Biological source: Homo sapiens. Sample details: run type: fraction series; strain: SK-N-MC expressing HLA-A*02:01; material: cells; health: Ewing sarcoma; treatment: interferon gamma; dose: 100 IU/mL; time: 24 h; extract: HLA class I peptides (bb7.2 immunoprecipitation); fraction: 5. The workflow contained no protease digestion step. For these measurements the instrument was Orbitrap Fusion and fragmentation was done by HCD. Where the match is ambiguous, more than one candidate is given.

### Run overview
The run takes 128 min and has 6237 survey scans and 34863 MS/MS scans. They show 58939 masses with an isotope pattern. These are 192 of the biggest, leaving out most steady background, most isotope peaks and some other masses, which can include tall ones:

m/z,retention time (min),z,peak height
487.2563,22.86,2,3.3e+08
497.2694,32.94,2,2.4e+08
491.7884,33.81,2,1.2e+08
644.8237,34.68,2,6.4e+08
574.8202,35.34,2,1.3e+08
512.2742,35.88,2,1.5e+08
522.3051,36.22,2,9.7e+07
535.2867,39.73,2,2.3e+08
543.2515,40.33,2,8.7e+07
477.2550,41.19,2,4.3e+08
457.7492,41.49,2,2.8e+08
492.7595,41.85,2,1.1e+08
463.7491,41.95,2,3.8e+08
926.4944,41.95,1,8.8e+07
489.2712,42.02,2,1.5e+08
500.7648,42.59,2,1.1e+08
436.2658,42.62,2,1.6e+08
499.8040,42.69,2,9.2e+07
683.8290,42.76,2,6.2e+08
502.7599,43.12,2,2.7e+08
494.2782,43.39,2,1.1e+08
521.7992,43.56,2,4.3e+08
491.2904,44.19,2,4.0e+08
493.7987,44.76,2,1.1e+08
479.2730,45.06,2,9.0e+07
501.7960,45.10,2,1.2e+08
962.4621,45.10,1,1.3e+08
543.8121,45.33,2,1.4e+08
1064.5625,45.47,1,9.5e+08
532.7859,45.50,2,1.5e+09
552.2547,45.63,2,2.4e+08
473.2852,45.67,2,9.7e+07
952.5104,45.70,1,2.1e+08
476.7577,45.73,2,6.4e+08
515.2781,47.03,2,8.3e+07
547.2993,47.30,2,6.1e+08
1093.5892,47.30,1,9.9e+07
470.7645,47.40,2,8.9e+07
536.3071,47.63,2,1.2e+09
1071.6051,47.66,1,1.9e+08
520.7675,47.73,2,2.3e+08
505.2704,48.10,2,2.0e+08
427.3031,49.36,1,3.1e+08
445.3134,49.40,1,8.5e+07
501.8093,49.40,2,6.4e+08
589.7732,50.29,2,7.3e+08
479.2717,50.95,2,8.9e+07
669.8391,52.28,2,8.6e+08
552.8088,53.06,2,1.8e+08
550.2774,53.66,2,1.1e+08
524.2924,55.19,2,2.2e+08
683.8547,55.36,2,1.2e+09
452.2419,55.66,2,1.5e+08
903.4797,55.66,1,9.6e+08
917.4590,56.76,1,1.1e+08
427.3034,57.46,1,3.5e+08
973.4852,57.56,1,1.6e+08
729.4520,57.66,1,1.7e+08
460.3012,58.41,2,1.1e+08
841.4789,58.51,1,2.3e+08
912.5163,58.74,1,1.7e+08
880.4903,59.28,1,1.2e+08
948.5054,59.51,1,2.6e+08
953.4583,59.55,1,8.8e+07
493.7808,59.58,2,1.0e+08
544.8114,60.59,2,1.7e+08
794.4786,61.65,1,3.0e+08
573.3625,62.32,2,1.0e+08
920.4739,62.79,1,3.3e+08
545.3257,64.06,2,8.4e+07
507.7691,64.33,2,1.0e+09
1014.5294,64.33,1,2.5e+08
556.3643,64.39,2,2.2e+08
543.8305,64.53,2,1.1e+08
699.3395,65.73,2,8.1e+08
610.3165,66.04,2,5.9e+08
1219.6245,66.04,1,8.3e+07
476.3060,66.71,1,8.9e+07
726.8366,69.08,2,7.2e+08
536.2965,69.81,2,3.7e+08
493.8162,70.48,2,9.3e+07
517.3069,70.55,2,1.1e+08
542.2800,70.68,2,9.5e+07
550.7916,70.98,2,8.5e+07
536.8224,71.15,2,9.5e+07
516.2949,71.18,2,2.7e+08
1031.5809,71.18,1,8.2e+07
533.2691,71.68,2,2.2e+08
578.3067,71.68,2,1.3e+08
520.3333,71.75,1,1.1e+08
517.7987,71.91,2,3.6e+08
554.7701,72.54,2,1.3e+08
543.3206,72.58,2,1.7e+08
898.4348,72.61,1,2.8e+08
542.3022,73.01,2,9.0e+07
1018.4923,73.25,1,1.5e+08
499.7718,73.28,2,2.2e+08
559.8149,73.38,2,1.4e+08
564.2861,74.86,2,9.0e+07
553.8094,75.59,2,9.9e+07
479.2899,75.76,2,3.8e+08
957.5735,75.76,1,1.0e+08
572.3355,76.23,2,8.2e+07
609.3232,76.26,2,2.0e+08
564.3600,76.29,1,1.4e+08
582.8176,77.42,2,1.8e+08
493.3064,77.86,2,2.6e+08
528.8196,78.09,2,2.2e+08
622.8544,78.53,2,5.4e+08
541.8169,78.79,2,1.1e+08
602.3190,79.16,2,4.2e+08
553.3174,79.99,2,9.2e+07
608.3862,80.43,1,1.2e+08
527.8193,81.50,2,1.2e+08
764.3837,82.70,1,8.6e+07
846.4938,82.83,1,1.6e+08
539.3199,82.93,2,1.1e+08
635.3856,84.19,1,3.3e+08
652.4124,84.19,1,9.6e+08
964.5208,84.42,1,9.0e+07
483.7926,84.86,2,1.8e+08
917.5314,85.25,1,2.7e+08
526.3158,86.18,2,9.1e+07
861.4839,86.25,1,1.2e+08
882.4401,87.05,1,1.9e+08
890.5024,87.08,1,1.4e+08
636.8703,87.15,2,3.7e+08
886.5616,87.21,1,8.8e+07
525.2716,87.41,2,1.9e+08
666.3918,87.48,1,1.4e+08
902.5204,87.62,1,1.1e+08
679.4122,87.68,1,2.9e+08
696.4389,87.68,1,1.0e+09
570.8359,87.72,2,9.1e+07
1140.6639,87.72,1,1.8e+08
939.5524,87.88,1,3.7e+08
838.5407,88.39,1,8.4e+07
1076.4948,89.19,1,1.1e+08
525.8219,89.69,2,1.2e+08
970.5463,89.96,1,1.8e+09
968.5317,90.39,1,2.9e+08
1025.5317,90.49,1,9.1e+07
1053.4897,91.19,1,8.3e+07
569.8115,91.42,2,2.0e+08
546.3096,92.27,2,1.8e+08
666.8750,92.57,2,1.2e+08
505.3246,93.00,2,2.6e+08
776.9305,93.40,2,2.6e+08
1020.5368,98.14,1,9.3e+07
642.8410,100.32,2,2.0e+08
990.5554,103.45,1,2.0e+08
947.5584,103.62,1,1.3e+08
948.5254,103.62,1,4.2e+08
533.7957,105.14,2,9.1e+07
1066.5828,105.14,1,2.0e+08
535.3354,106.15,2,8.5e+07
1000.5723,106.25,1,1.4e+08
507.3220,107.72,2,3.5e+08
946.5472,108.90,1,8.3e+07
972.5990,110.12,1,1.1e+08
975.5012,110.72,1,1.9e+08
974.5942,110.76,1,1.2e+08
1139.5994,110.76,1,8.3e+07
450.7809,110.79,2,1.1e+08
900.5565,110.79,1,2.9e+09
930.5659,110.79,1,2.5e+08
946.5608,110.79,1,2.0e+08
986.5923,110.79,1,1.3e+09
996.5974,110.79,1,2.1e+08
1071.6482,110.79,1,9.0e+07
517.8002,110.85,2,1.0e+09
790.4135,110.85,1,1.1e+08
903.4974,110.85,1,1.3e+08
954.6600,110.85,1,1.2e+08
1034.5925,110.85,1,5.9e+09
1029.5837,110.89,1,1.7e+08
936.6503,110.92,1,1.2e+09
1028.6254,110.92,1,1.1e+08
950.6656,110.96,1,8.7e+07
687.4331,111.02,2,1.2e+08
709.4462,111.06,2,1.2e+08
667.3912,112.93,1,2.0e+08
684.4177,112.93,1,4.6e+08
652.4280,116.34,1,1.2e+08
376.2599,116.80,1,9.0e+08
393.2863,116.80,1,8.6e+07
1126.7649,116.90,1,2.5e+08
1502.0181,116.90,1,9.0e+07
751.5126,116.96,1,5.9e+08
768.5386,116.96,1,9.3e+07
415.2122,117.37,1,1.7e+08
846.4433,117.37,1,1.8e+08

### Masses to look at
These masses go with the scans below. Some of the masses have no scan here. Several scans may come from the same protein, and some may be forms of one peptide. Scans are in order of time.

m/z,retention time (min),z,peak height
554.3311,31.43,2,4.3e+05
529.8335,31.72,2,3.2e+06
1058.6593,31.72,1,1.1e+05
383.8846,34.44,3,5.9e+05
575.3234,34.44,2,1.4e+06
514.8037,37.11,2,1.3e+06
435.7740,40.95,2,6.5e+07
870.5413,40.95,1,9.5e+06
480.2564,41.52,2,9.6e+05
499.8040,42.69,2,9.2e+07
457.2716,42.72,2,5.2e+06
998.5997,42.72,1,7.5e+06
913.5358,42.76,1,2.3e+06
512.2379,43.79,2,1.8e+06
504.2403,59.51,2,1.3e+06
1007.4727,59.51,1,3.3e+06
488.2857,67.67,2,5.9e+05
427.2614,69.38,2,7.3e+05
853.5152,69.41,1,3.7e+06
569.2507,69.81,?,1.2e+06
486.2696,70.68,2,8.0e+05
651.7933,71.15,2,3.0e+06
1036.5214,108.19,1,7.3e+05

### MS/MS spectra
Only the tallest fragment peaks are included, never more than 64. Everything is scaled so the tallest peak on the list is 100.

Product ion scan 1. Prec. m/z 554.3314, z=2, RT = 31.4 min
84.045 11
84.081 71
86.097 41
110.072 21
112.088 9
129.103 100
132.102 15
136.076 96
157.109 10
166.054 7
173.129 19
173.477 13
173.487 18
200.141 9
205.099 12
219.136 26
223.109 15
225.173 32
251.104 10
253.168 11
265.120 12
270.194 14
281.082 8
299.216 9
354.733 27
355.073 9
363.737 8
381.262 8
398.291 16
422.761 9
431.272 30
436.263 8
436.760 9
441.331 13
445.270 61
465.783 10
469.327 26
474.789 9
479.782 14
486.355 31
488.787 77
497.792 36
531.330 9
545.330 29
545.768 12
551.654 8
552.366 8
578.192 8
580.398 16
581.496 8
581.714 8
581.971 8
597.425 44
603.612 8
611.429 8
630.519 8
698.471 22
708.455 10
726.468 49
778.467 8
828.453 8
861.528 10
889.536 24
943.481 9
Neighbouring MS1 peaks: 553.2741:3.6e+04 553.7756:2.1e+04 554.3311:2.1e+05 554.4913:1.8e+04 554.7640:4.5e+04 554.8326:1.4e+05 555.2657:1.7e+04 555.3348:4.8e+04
Peptide call: RLKAKEYSL
Estimated probability: 0.99
Runners-up: none close
Interpreted peaks: y1 132.10 | y2 219.14 | b2 270.19 | b3 398.29 | b4 469.33 | b5 597.43 | b5++ 299.22 | b6 726.47 | b6++ 363.74 | b7 889.54 | b7++ 445.27 | b8++ 488.79 | b2-NH3 253.17 | b3-NH3 381.26 | b5-NH3 580.40 | b6-H2O 708.46 | b6-H2O++ 354.73 | b7-H2O++ 436.26 | b7-NH3++ 436.76 | b8-H2O++ 479.78 | a4 441.33 | a6 698.47 | precursor-H2O++ 545.33 | internal-KA 200.14 | internal-YS-CO 223.11 | internal-YS 251.10 | imm. E-H2O 84.05 | imm. K-NH3 84.08 | imm. L/I 86.10 | imm. R-NH3 112.09 | imm. Y 136.08

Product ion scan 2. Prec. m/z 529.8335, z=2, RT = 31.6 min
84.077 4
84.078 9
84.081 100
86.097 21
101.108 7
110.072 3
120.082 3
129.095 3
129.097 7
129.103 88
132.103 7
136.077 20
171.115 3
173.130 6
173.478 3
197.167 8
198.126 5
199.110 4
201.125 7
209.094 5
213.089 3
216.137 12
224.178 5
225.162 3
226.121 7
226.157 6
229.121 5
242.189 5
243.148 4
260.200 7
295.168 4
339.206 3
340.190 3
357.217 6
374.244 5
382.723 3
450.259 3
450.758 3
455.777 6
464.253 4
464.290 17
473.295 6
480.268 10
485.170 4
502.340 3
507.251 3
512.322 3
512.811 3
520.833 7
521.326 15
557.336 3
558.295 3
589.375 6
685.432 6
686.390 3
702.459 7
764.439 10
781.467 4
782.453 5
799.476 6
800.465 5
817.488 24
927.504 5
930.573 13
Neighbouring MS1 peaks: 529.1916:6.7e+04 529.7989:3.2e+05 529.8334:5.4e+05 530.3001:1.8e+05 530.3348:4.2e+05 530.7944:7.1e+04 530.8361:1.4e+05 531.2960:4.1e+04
Peptide call: KLDLSKNKL
Estimated probability: 0.99
Runners-up: none close
Interpreted peaks: y1 132.10 | y2 260.20 | y3 374.24 | y4 502.34 | y5 589.38 | y6 702.46 | y7 817.49 | y8 930.57 | b2 242.19 | b3 357.22 | b5 557.34 | b6 685.43 | b7 799.48 | b8++ 464.29 | y7-NH3 800.47 | b2-H2O 224.18 | b2-NH3 225.16 | b3-H2O 339.21 | b3-NH3 340.19 | b7-H2O 781.47 | b7-NH3 782.45 | b8-NH3++ 455.78 | a1 101.11 | precursor-H2O++ 520.83 | precursor-NH3++ 521.33 | imm. K-NH3 84.08 | imm. L/I 86.10

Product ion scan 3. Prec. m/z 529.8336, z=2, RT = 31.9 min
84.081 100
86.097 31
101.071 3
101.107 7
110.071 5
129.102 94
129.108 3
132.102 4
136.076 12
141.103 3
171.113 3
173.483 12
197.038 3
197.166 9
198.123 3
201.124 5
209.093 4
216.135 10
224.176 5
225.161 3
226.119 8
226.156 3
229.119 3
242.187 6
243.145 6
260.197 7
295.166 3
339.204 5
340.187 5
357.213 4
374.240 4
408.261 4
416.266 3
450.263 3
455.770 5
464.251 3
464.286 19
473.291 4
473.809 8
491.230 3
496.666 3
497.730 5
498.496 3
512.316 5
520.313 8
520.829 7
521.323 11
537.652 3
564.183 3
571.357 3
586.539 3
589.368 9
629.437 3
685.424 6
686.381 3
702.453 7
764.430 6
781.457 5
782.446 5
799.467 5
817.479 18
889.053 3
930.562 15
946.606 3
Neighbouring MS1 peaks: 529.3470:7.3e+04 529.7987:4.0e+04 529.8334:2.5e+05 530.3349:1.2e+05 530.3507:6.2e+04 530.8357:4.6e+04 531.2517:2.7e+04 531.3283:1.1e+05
The same precursor as scan 2 and at about the same time. The peaks in common include that scan's b8++, y1, y2, y3, y5, y6, y7 and y8.
Peptide call: KLDLSKNKL
Estimated probability: 0.99
Runners-up: none close
Interpreted peaks: y1 132.10 | y2 260.20 | y3 374.24 | y5 589.37 | y6 702.45 | y7 817.48 | y8 930.56 | b2 242.19 | b3 357.21 | b6 685.42 | b7 799.47 | b8++ 464.29 | y5-H2O 571.36 | b2-H2O 224.18 | b2-NH3 225.16 | b3-H2O 339.20 | b3-NH3 340.19 | b7-H2O 781.46 | b7-NH3 782.45 | b8-NH3++ 455.77 | a1 101.11 | precursor-H2O++ 520.83 | precursor-NH3++ 521.32 | imm. K-NH3 84.08 | imm. L/I 86.10

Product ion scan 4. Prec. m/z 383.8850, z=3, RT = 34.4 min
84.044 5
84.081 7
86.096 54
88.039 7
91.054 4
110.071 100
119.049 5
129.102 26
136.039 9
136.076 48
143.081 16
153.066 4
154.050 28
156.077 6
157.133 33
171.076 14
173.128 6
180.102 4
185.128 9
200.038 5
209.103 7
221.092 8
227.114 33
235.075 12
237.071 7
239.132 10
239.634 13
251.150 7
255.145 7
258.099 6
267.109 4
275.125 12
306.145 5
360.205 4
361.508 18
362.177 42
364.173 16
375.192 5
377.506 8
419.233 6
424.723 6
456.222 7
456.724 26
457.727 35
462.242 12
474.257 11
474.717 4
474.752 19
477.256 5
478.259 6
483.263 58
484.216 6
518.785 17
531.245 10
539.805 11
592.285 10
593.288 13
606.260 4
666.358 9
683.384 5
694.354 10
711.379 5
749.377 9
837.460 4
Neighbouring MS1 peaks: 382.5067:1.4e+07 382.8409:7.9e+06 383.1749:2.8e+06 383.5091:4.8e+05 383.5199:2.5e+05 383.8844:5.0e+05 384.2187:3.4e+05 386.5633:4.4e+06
Peptide call: ALQESRPLHV
Estimated probability: 0.90
Runners-up: none close
Interpreted peaks: y2 255.15 | y7 837.46 | y7++ 419.23 | y8++ 483.26 | y9++ 539.81 | y9+++ 360.21 | b2 185.13 | y8-H2O++ 474.26 | y8-NH3++ 474.75 | a2 157.13 | imm. E-H2O 84.04 | imm. L/I 86.10 | imm. H 110.07

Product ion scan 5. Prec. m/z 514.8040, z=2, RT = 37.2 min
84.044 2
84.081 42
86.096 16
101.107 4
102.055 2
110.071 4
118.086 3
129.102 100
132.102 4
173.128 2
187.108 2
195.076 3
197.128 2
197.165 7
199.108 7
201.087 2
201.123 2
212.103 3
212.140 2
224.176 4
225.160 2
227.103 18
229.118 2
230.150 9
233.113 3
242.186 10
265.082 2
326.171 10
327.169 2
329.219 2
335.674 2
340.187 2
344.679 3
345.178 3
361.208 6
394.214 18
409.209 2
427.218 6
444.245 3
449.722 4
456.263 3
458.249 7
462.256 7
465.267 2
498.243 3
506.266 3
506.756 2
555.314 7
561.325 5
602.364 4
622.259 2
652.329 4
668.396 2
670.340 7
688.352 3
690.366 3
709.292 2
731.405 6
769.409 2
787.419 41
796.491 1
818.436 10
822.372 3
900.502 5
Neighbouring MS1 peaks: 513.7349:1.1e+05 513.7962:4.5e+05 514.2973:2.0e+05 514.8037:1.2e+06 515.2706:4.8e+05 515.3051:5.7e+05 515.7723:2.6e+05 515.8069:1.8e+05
Peptide call: KLPEVTKDV
Estimated probability: 0.99
Runners-up: none close
Interpreted peaks: y1 118.09 | y2 233.11 | y3 361.21 | y4 462.26 | y5 561.33 | y6 690.37 | y7 787.42 | y7++ 394.21 | y8 900.50 | b2 242.19 | b6 668.40 | b7 796.49 | b8++ 456.26 | y4-H2O 444.25 | y7-H2O 769.41 | b2-H2O 224.18 | b2-NH3 225.16 | a1 101.11 | internal-PEV 326.17 | internal-VTK 329.22 | internal-LPE 340.19 | internal-TKD 345.18 | internal-PEVT 427.22 | internal-PEVTK 555.31 | internal-PEVTKD 670.34 | imm. E-H2O 84.04 | imm. K-NH3 84.08 | imm. L/I 86.10 | imm. E 102.06

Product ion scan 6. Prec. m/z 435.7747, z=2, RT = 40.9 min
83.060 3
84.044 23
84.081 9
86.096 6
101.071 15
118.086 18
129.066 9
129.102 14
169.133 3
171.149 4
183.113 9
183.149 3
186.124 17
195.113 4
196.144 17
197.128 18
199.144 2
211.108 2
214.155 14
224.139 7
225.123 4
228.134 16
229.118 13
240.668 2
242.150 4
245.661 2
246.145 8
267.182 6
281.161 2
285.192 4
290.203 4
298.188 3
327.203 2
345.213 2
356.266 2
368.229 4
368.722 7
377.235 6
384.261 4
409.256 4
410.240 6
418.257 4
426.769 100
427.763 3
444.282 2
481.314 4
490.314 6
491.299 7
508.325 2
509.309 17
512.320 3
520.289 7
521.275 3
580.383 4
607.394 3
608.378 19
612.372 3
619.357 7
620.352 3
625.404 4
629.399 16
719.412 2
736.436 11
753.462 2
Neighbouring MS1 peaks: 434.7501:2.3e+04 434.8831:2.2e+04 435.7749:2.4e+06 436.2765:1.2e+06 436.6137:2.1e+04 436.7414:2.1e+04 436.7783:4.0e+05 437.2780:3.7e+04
Peptide call: QIGKVVQV
Estimated probability: 0.99
Runners-up: none close
Interpreted peaks: y1 118.09 | y2 246.15 | y3 345.21 | y4 444.28 | y6 629.40 | b2 242.15 | b6 625.40 | b7 753.46 | b7++ 377.24 | y2-H2O 228.13 | y2-NH3 229.12 | y3-H2O 327.20 | y6-NH3 612.37 | b2-H2O 224.14 | b2-NH3 225.12 | b3-H2O 281.16 | b4-H2O 409.26 | b4-NH3 410.24 | b5-H2O 508.33 | b5-NH3 509.31 | b6-H2O 607.39 | b6-NH3 608.38 | b7-NH3 736.44 | b7-H2O++ 368.23 | b7-NH3++ 368.72 | a1 101.07 | a2 214.16 | precursor-H2O++ 426.77 | internal-VV-CO 171.15 | internal-GK 186.12 | internal-VV 199.14 | internal-GKV 285.19 | internal-GKVV 384.26 | imm. Q-NH3 84.04 | imm. K-NH3 84.08 | imm. L/I 86.10

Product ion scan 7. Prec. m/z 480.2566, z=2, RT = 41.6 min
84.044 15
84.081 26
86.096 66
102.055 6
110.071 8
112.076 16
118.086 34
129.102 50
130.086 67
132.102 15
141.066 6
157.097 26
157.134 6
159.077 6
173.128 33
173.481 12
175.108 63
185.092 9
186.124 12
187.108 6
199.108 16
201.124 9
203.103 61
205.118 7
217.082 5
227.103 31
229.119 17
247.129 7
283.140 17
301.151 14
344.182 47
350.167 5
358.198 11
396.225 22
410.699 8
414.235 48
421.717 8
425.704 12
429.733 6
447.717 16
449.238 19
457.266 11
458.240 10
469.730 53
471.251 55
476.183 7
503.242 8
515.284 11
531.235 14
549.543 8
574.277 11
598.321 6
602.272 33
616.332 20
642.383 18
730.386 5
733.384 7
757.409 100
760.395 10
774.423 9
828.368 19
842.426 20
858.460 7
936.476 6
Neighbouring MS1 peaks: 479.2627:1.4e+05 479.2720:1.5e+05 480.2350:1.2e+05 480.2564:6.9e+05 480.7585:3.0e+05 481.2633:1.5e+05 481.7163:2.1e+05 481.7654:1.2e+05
Peptide call: TTDGKLPEV
Estimated probability: 0.99
Runners-up: none close
Interpreted peaks: y1 118.09 | y2 247.13 | y3 344.18 | y4 457.27 | y6 642.38 | y7 757.41 | y8 858.46 | y8++ 429.73 | b2 203.10 | b5 503.24 | b6 616.33 | b8 842.43 | b8++ 421.72 | y2-H2O 229.12 | b2-H2O 185.09 | b6-H2O 598.32 | a2 175.11 | precursor-H2O++ 471.25 | internal-GK 186.12 | internal-PE-CO 199.11 | internal-TD 217.08 | internal-PE 227.10 | internal-DGK 301.15 | internal-DGKL 414.24 | imm. E-H2O 84.04 | imm. K-NH3 84.08 | imm. L/I 86.10 | imm. E 102.06
Probable co-eluting peptide: RMGGEAPEL/2 at m/z 480.23, with y1 132.10 | y3 358.20 | b5 531.24 | b6 602.27 | b8 828.37

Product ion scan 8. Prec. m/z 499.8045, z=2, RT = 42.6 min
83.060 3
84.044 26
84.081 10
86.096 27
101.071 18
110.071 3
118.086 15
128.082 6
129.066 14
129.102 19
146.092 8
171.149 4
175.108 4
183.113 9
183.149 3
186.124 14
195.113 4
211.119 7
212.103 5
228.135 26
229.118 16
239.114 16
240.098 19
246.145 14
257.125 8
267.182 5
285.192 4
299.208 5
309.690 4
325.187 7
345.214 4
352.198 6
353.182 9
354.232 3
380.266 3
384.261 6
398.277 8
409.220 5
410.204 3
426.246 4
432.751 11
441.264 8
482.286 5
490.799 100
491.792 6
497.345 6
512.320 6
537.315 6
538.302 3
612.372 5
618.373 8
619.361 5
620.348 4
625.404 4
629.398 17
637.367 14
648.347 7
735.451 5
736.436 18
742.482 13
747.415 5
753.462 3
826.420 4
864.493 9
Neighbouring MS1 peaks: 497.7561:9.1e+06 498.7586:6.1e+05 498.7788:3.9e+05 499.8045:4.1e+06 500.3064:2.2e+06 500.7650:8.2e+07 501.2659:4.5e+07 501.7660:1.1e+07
Compared with scan 6, the neutral mass is about 128.06 Da heavier. Shared peaks include scan 6's y1, y2, y3 and y6. Moved by the same mass, divided by the ion's charge: scan 6's b6 to 753.46 (b7 here), b7++ to 441.26 (b8++ here).
Peptide call: QQIGKVVQV
Estimated probability: 0.99
Runners-up: none close
Interpreted peaks: y1 118.09 | y2 246.15 | y3 345.21 | y6 629.40 | y7 742.48 | b2 257.13 | b7 753.46 | b8++ 441.26 | y2-H2O 228.14 | y2-NH3 229.12 | y6-NH3 612.37 | b2-H2O 239.11 | b2-NH3 240.10 | b3-H2O 352.20 | b3-NH3 353.18 | b4-H2O 409.22 | b4-NH3 410.20 | b5-H2O 537.32 | b5-NH3 538.30 | b6-NH3 637.37 | b7-H2O 735.45 | b7-NH3 736.44 | b8-NH3 864.49 | b8-NH3++ 432.75 | a1 101.07 | precursor-H2O++ 490.80 | internal-GK 186.12 | internal-GKV 285.19 | internal-IGK 299.21 | internal-GKVV 384.26 | internal-IGKV 398.28 | imm. Q-NH3 84.04 | imm. K-NH3 84.08 | imm. L/I 86.10

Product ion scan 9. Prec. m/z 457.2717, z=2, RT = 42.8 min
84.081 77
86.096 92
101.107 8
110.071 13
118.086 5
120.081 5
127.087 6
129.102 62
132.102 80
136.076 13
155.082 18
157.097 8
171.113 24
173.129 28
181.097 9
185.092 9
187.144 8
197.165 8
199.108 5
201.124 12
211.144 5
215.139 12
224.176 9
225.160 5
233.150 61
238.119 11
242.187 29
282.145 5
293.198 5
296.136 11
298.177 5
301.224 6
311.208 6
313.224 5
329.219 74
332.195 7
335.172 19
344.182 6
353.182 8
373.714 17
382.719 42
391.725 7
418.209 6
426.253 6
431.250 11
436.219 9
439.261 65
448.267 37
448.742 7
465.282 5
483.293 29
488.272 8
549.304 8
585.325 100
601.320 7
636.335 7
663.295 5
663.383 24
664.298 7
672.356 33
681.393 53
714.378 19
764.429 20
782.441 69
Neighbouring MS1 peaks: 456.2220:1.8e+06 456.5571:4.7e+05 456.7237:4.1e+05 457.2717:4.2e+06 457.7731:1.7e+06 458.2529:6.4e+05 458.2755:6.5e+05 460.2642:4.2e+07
Peptide call: KLSPGPTTL
Estimated probability: 0.99
Runners-up: none close
Interpreted peaks: y1 132.10 | y2 233.15 | y4 431.25 | y5 488.27 | y6 585.33 | y7 672.36 | b2 242.19 | b3 329.22 | b5 483.29 | b7 681.39 | b8 782.44 | b8++ 391.73 | y2-H2O 215.14 | b2-H2O 224.18 | b2-NH3 225.16 | b3-H2O 311.21 | b5-H2O 465.28 | b7-H2O 663.38 | b7-H2O++ 332.20 | b8-H2O 764.43 | b8-H2O++ 382.72 | a1 101.11 | a3 301.22 | precursor-H2O++ 448.27 | internal-PG-CO 127.09 | internal-PG 155.08 | internal-SP-CO 157.10 | internal-PT-CO 171.11 | internal-LS-CO 173.13 | internal-PT-H2O 181.10 | internal-SP 185.09 | internal-PT 199.11 | internal-LS 201.12 | internal-LSP 298.18 | internal-PGPT 353.18 | imm. K-NH3 84.08 | imm. L/I 86.10

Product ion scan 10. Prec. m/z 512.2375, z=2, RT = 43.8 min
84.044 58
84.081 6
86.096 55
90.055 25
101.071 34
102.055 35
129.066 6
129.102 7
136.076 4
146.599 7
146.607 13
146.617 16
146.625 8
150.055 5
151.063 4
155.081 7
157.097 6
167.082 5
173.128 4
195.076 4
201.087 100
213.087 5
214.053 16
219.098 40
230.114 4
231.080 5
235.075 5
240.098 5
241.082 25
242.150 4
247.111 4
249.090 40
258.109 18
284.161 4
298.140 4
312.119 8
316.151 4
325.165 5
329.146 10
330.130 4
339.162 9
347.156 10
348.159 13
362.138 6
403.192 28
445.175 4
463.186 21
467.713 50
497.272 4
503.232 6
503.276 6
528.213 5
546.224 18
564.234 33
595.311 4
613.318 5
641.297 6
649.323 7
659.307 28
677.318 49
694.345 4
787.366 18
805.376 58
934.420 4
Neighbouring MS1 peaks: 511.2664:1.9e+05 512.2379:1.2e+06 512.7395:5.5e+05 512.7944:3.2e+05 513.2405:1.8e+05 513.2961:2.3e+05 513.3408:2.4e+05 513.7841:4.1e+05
Peptide call: TM(ox)VDTLQEA
Estimated probability: 0.99
Runners-up: none close
Interpreted peaks: y1 90.06 | y2 219.10 | y3 347.16 | b2 249.09 | b3 348.16 | b4 463.19 | b5 564.23 | b6 677.32 | b7 805.38 | b8 934.42 | y2-H2O 201.09 | y3-H2O 329.15 | y3-NH3 330.13 | b2-H2O 231.08 | b3-CH4SO 284.16 | b4-H2O 445.18 | b5-H2O 546.22 | b6-CH4SO 613.32 | b6-H2O 659.31 | b7-H2O 787.37 | a6 649.32 | precursor-H2O++ 503.23 | internal-QE-CO 230.11 | internal-QE-H2O 240.10 | internal-LQ 242.15 | internal-M(ox)V 247.11 | internal-QE 258.11 | internal-VDT-H2O 298.14 | internal-VDT 316.15 | internal-M(ox)VD 362.14 | imm. E-H2O 84.04 | imm. L/I 86.10 | imm. Q 101.07 | imm. E 102.06

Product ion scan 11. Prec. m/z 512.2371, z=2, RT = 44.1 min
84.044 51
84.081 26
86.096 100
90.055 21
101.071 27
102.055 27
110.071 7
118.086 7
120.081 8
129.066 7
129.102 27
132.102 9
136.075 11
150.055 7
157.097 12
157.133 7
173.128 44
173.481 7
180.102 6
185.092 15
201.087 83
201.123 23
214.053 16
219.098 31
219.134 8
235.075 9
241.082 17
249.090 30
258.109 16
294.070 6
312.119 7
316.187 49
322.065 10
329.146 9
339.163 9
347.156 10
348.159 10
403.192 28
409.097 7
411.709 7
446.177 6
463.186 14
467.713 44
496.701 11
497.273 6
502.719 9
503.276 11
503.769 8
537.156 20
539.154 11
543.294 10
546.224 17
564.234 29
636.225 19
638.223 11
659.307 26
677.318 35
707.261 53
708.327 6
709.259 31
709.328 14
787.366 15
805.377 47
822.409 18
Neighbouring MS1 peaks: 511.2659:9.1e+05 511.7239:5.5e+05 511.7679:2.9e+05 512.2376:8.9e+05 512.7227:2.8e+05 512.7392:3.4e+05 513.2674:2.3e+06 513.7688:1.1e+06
The same precursor as scan 10 and at about the same time. Shared peaks include that scan's b3, b4, b5, b6, b7, y1, y2 and y3.
Peptide call: TM(ox)VDTLQEA
Estimated probability: 0.99
Runners-up: none close
Interpreted peaks: y1 90.06 | y2 219.10 | y3 347.16 | b2 249.09 | b3 348.16 | b4 463.19 | b5 564.23 | b6 677.32 | b7 805.38 | y2-H2O 201.09 | y3-H2O 329.15 | b2-CH4SO 185.09 | b5-H2O 546.22 | b6-H2O 659.31 | b7-H2O 787.37 | imm. E-H2O 84.04 | imm. L/I 86.10 | imm. Q 101.07 | imm. E 102.06

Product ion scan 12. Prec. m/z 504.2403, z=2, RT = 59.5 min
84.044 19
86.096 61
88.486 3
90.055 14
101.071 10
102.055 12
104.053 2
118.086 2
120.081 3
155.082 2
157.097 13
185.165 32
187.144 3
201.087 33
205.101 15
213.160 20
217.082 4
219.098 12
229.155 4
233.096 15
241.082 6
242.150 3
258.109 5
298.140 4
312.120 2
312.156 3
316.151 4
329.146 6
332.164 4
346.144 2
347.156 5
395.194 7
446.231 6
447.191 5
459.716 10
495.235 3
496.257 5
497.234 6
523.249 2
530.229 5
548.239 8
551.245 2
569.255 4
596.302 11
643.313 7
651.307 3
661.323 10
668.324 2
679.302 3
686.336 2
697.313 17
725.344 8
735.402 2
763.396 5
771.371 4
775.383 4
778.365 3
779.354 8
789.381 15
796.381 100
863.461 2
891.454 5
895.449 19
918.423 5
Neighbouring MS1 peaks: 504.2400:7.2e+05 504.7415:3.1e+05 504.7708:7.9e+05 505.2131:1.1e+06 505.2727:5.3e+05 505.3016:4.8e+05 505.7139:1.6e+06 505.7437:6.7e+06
Compared with scan 11, this peptide measures about 15.99 Da lighter. Recurring here: that scan's y1, y2 and y3. Moved by the same mass: that scan's b2 to 233.10, b3 to 332.16, b4 to 447.19, b5 to 548.24, b6 to 661.32.
Peptide call: TMVDTLQEA
Estimated probability: 0.99
Runners-up: none close
Interpreted peaks: y1 90.06 | y2 219.10 | y3 347.16 | y7 775.38 | b2 233.10 | b3 332.16 | b4 447.19 | b5 548.24 | b6 661.32 | b7 789.38 | b8 918.42 | y2-H2O 201.09 | y3-H2O 329.15 | b5-H2O 530.23 | b6-H2O 643.31 | b7-H2O 771.37 | a2 205.10 | precursor-H2O++ 495.24 | internal-VDT-H2O 298.14 | internal-VDT 316.15 | internal-MVD 346.14 | imm. E-H2O 84.04 | imm. L/I 86.10 | imm. Q 101.07 | imm. E 102.06 | imm. M 104.05

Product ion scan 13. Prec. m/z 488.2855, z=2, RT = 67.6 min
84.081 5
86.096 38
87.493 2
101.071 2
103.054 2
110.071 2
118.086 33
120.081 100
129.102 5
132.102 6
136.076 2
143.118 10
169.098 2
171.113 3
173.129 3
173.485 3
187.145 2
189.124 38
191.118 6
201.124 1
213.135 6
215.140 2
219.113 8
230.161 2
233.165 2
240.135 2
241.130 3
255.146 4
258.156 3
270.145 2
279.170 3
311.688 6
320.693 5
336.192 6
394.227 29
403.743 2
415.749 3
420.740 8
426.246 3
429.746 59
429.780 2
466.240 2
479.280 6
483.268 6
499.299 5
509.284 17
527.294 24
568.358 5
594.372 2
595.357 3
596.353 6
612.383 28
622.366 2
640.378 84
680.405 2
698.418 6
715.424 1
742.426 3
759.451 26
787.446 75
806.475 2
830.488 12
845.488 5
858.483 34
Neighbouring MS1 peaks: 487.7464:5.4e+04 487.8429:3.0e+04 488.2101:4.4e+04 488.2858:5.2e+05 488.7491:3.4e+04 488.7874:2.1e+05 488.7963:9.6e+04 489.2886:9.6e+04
Peptide call: RTPATLFAV
Estimated probability: 0.99
Runners-up: none close
Interpreted peaks: y1 118.09 | y2 189.12 | y3 336.19 | b2 258.16 | b4 426.25 | b5 527.29 | b6 640.38 | b6++ 320.69 | b7 787.45 | b7++ 394.23 | b8 858.48 | b8++ 429.75 | y2-H2O 171.11 | b2-NH3 241.13 | b5-H2O 509.28 | b5-H2O++ 255.15 | b6-H2O 622.37 | b6-H2O++ 311.69 | b8-H2O++ 420.74 | a2 230.16 | a5 499.30 | a6 612.38 | a7 759.45 | a8 830.49 | precursor-H2O++ 479.28 | internal-PA 169.10 | internal-TL-CO 187.15 | internal-FA-CO 191.12 | internal-TL 215.14 | internal-FA 219.11 | internal-TPA 270.15 | imm. L/I 86.10 | imm. F 120.08

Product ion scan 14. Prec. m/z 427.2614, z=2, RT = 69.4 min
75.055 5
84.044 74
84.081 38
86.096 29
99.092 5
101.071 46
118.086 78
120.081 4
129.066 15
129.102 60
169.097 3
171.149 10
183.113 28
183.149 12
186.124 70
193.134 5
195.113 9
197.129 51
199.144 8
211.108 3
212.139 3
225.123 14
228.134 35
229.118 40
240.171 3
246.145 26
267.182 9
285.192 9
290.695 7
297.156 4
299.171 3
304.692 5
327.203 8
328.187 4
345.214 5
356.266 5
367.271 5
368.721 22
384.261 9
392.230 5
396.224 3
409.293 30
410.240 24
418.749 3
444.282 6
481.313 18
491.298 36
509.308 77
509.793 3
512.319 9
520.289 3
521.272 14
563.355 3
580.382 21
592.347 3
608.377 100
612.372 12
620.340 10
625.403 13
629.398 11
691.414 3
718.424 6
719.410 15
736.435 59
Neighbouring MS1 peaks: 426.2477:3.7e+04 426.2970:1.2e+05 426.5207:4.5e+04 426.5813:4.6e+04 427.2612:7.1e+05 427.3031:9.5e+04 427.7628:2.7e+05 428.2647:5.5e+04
Compared with scan 6, the neutral mass is about 17.03 Da lighter. Shared peaks include scan 6's y1, y2, y3, y4 and y6. Moved by the same mass, divided by the ion's charge: scan 6's b2 to 225.12, b6 to 608.38, b7 to 736.44, b7++ to 368.72.
Peptide call: (pyro)-QIGKVVQV
Estimated probability: 0.99
Runners-up: none close
Interpreted peaks: y1 118.09 | y2 246.15 | y3 345.21 | y4 444.28 | y6 629.40 | b2 225.12 | b4 410.24 | b5 509.31 | b6 608.38 | b6++ 304.69 | b7 736.44 | b7++ 368.72 | y2-H2O 228.13 | y2-NH3 229.12 | y3-H2O 327.20 | y3-NH3 328.19 | y6-NH3 612.37 | b4-H2O 392.23 | b5-H2O 491.30 | b7-H2O 718.42 | b7-NH3 719.41 | a1 84.04 | a2 197.13 | a5 481.31 | a6 580.38 | precursor-NH3++ 418.75 | internal-VV-CO 171.15 | internal-GK 186.12 | internal-VV 199.14 | internal-GKV 285.19 | internal-GKVV 384.26 | imm. K-NH3 84.08 | imm. L/I 86.10 | imm. Q 101.07

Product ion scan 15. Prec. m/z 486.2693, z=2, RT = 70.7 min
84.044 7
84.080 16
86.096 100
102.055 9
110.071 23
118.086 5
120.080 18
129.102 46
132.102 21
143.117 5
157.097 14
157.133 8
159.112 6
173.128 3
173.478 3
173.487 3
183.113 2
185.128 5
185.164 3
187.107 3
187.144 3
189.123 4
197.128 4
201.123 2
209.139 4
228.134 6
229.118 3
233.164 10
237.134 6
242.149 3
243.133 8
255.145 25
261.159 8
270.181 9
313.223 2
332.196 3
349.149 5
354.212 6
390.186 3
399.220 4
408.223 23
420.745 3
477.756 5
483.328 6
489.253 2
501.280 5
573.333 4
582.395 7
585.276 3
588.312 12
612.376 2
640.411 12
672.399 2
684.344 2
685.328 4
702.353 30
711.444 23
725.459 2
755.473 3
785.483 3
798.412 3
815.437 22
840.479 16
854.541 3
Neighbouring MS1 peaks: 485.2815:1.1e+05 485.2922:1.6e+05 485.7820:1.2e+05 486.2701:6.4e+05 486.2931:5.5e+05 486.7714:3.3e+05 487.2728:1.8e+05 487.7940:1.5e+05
Peptide call: GVINSFVHV
Estimated probability: 0.99
Runners-up: none close
Interpreted peaks: y1 118.09 | y2 255.15 | y3 354.21 | y4 501.28 | y5 588.31 | y6 702.35 | y7 815.44 | y7++ 408.22 | b2 157.10 | b3 270.18 | y2-H2O 237.13 | y6-H2O 684.34 | y6-NH3 685.33 | y7-NH3 798.41 | y7-H2O++ 399.22 | a2 129.10 | precursor-NH3++ 477.76 | internal-IN 228.13 | internal-NSF 349.15 | imm. L/I 86.10 | imm. H 110.07 | imm. F 120.08
Probable co-eluting peptide: KLAGLVEEL/2 at m/z 486.29, with y1 132.10 | b3 313.22 | y3 390.19 | b5 483.33 | y4 489.25 | b6 582.40 | b8 840.48

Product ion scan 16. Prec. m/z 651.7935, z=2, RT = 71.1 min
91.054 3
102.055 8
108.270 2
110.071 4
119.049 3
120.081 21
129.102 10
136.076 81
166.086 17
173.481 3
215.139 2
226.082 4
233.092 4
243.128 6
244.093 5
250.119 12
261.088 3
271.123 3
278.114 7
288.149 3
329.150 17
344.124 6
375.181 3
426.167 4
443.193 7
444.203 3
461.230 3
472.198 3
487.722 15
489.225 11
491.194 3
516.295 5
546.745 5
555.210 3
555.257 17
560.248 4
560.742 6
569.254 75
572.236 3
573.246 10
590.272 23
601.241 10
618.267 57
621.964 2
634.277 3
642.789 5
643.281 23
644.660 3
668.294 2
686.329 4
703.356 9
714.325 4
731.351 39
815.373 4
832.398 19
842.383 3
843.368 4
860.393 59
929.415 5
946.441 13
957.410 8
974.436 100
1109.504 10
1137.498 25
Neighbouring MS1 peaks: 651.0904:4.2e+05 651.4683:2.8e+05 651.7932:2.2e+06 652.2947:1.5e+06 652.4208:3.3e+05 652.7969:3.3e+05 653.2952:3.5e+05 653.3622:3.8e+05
Peptide call: RMSNELENYF
Estimated probability: 0.99
Runners-up: none close
Interpreted peaks: y1 166.09 | y2 329.15 | y3 443.19 | y4 572.24 | b2 288.15 | b3 375.18 | b4 489.23 | b5 618.27 | b6 731.35 | b7 860.39 | b8 974.44 | b8++ 487.72 | b9 1137.50 | b9++ 569.25 | y3-NH3 426.17 | y4-NH3 555.21 | y5-NH3 668.29 | b2-NH3 271.12 | b4-NH3 472.20 | b5-NH3 601.24 | b6-NH3 714.33 | b7-H2O 842.38 | b7-NH3 843.37 | b8-NH3 957.41 | b9-H2O++ 560.25 | b9-NH3++ 560.74 | a4 461.23 | a5 590.27 | a6 703.36 | a7 832.40 | a8 946.44 | a9 1109.50 | precursor-H2O++ 642.79 | precursor-NH3++ 643.28 | internal-NE-H2O 226.08 | internal-NE 244.09 | internal-NY-CO 250.12 | internal-NY 278.11 | imm. E 102.06 | imm. F 120.08 | imm. Y 136.08

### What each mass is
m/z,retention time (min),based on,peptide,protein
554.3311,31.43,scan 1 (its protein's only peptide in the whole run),RLKAKEYSL,PRRX1 (rests on one peptide)
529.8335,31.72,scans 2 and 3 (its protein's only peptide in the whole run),KLDLSKNKL,LRRC59 (rests on one peptide)
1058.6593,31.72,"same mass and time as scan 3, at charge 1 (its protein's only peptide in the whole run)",KLDLSKNKL,LRRC59 (rests on one peptide)
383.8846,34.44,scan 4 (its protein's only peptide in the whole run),ALQESRPLHV,PRUNE1 (rests on one peptide)
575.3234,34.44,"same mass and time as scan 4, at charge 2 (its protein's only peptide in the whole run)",ALQESRPLHV,PRUNE1 (rests on one peptide)
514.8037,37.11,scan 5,KLPEVTKDV,SERPINH1
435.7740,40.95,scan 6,QIGKVVQV,RPL26L1 (or a close relative)
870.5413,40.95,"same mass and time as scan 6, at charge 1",QIGKVVQV,RPL26L1 (or a close relative)
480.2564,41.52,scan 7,TTDGKLPEV,SERPINH1
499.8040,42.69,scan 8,QQIGKVVQV,RPL26L1 (or a close relative)
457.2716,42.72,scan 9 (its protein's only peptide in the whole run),KLSPGPTTL,ATXN7L2 (rests on one peptide)
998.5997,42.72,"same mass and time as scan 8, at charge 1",QQIGKVVQV,RPL26L1 (or a close relative)
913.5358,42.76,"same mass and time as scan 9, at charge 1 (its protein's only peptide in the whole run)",KLSPGPTTL,ATXN7L2 (rests on one peptide)
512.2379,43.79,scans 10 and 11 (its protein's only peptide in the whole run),TM(ox)VDTLQEA,IFFO2 (rests on one peptide)
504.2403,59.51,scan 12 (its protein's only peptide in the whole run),TMVDTLQEA,IFFO2 (rests on one peptide)
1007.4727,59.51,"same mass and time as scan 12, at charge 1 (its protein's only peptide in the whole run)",TMVDTLQEA,IFFO2 (rests on one peptide)
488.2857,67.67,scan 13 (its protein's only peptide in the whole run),RTPATLFAV,ATL2 (rests on one peptide)
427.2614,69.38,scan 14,(pyro)-QIGKVVQV,RPL26L1 (or a close relative)
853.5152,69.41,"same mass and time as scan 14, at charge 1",(pyro)-QIGKVVQV,RPL26L1 (or a close relative)
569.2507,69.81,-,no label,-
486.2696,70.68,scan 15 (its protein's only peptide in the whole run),GVINSFVHV,CUL2 (rests on one peptide)
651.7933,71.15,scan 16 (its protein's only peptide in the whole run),RMSNELENYF,MPLKIP (rests on one peptide)
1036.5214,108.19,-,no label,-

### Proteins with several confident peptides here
- Scans 5 and 7: 2 peptides of Serpin H1 (SERPINH1, P50454). These scans cover residues 180-192 of its 418 residues.
- Scans 6, 8 and 14: 2 peptides of Ribosomal protein uL24-like (RPL26L1, Q9UNX3). These scans cover residues 65-73 of its 145 residues. Each could also come from a close relative.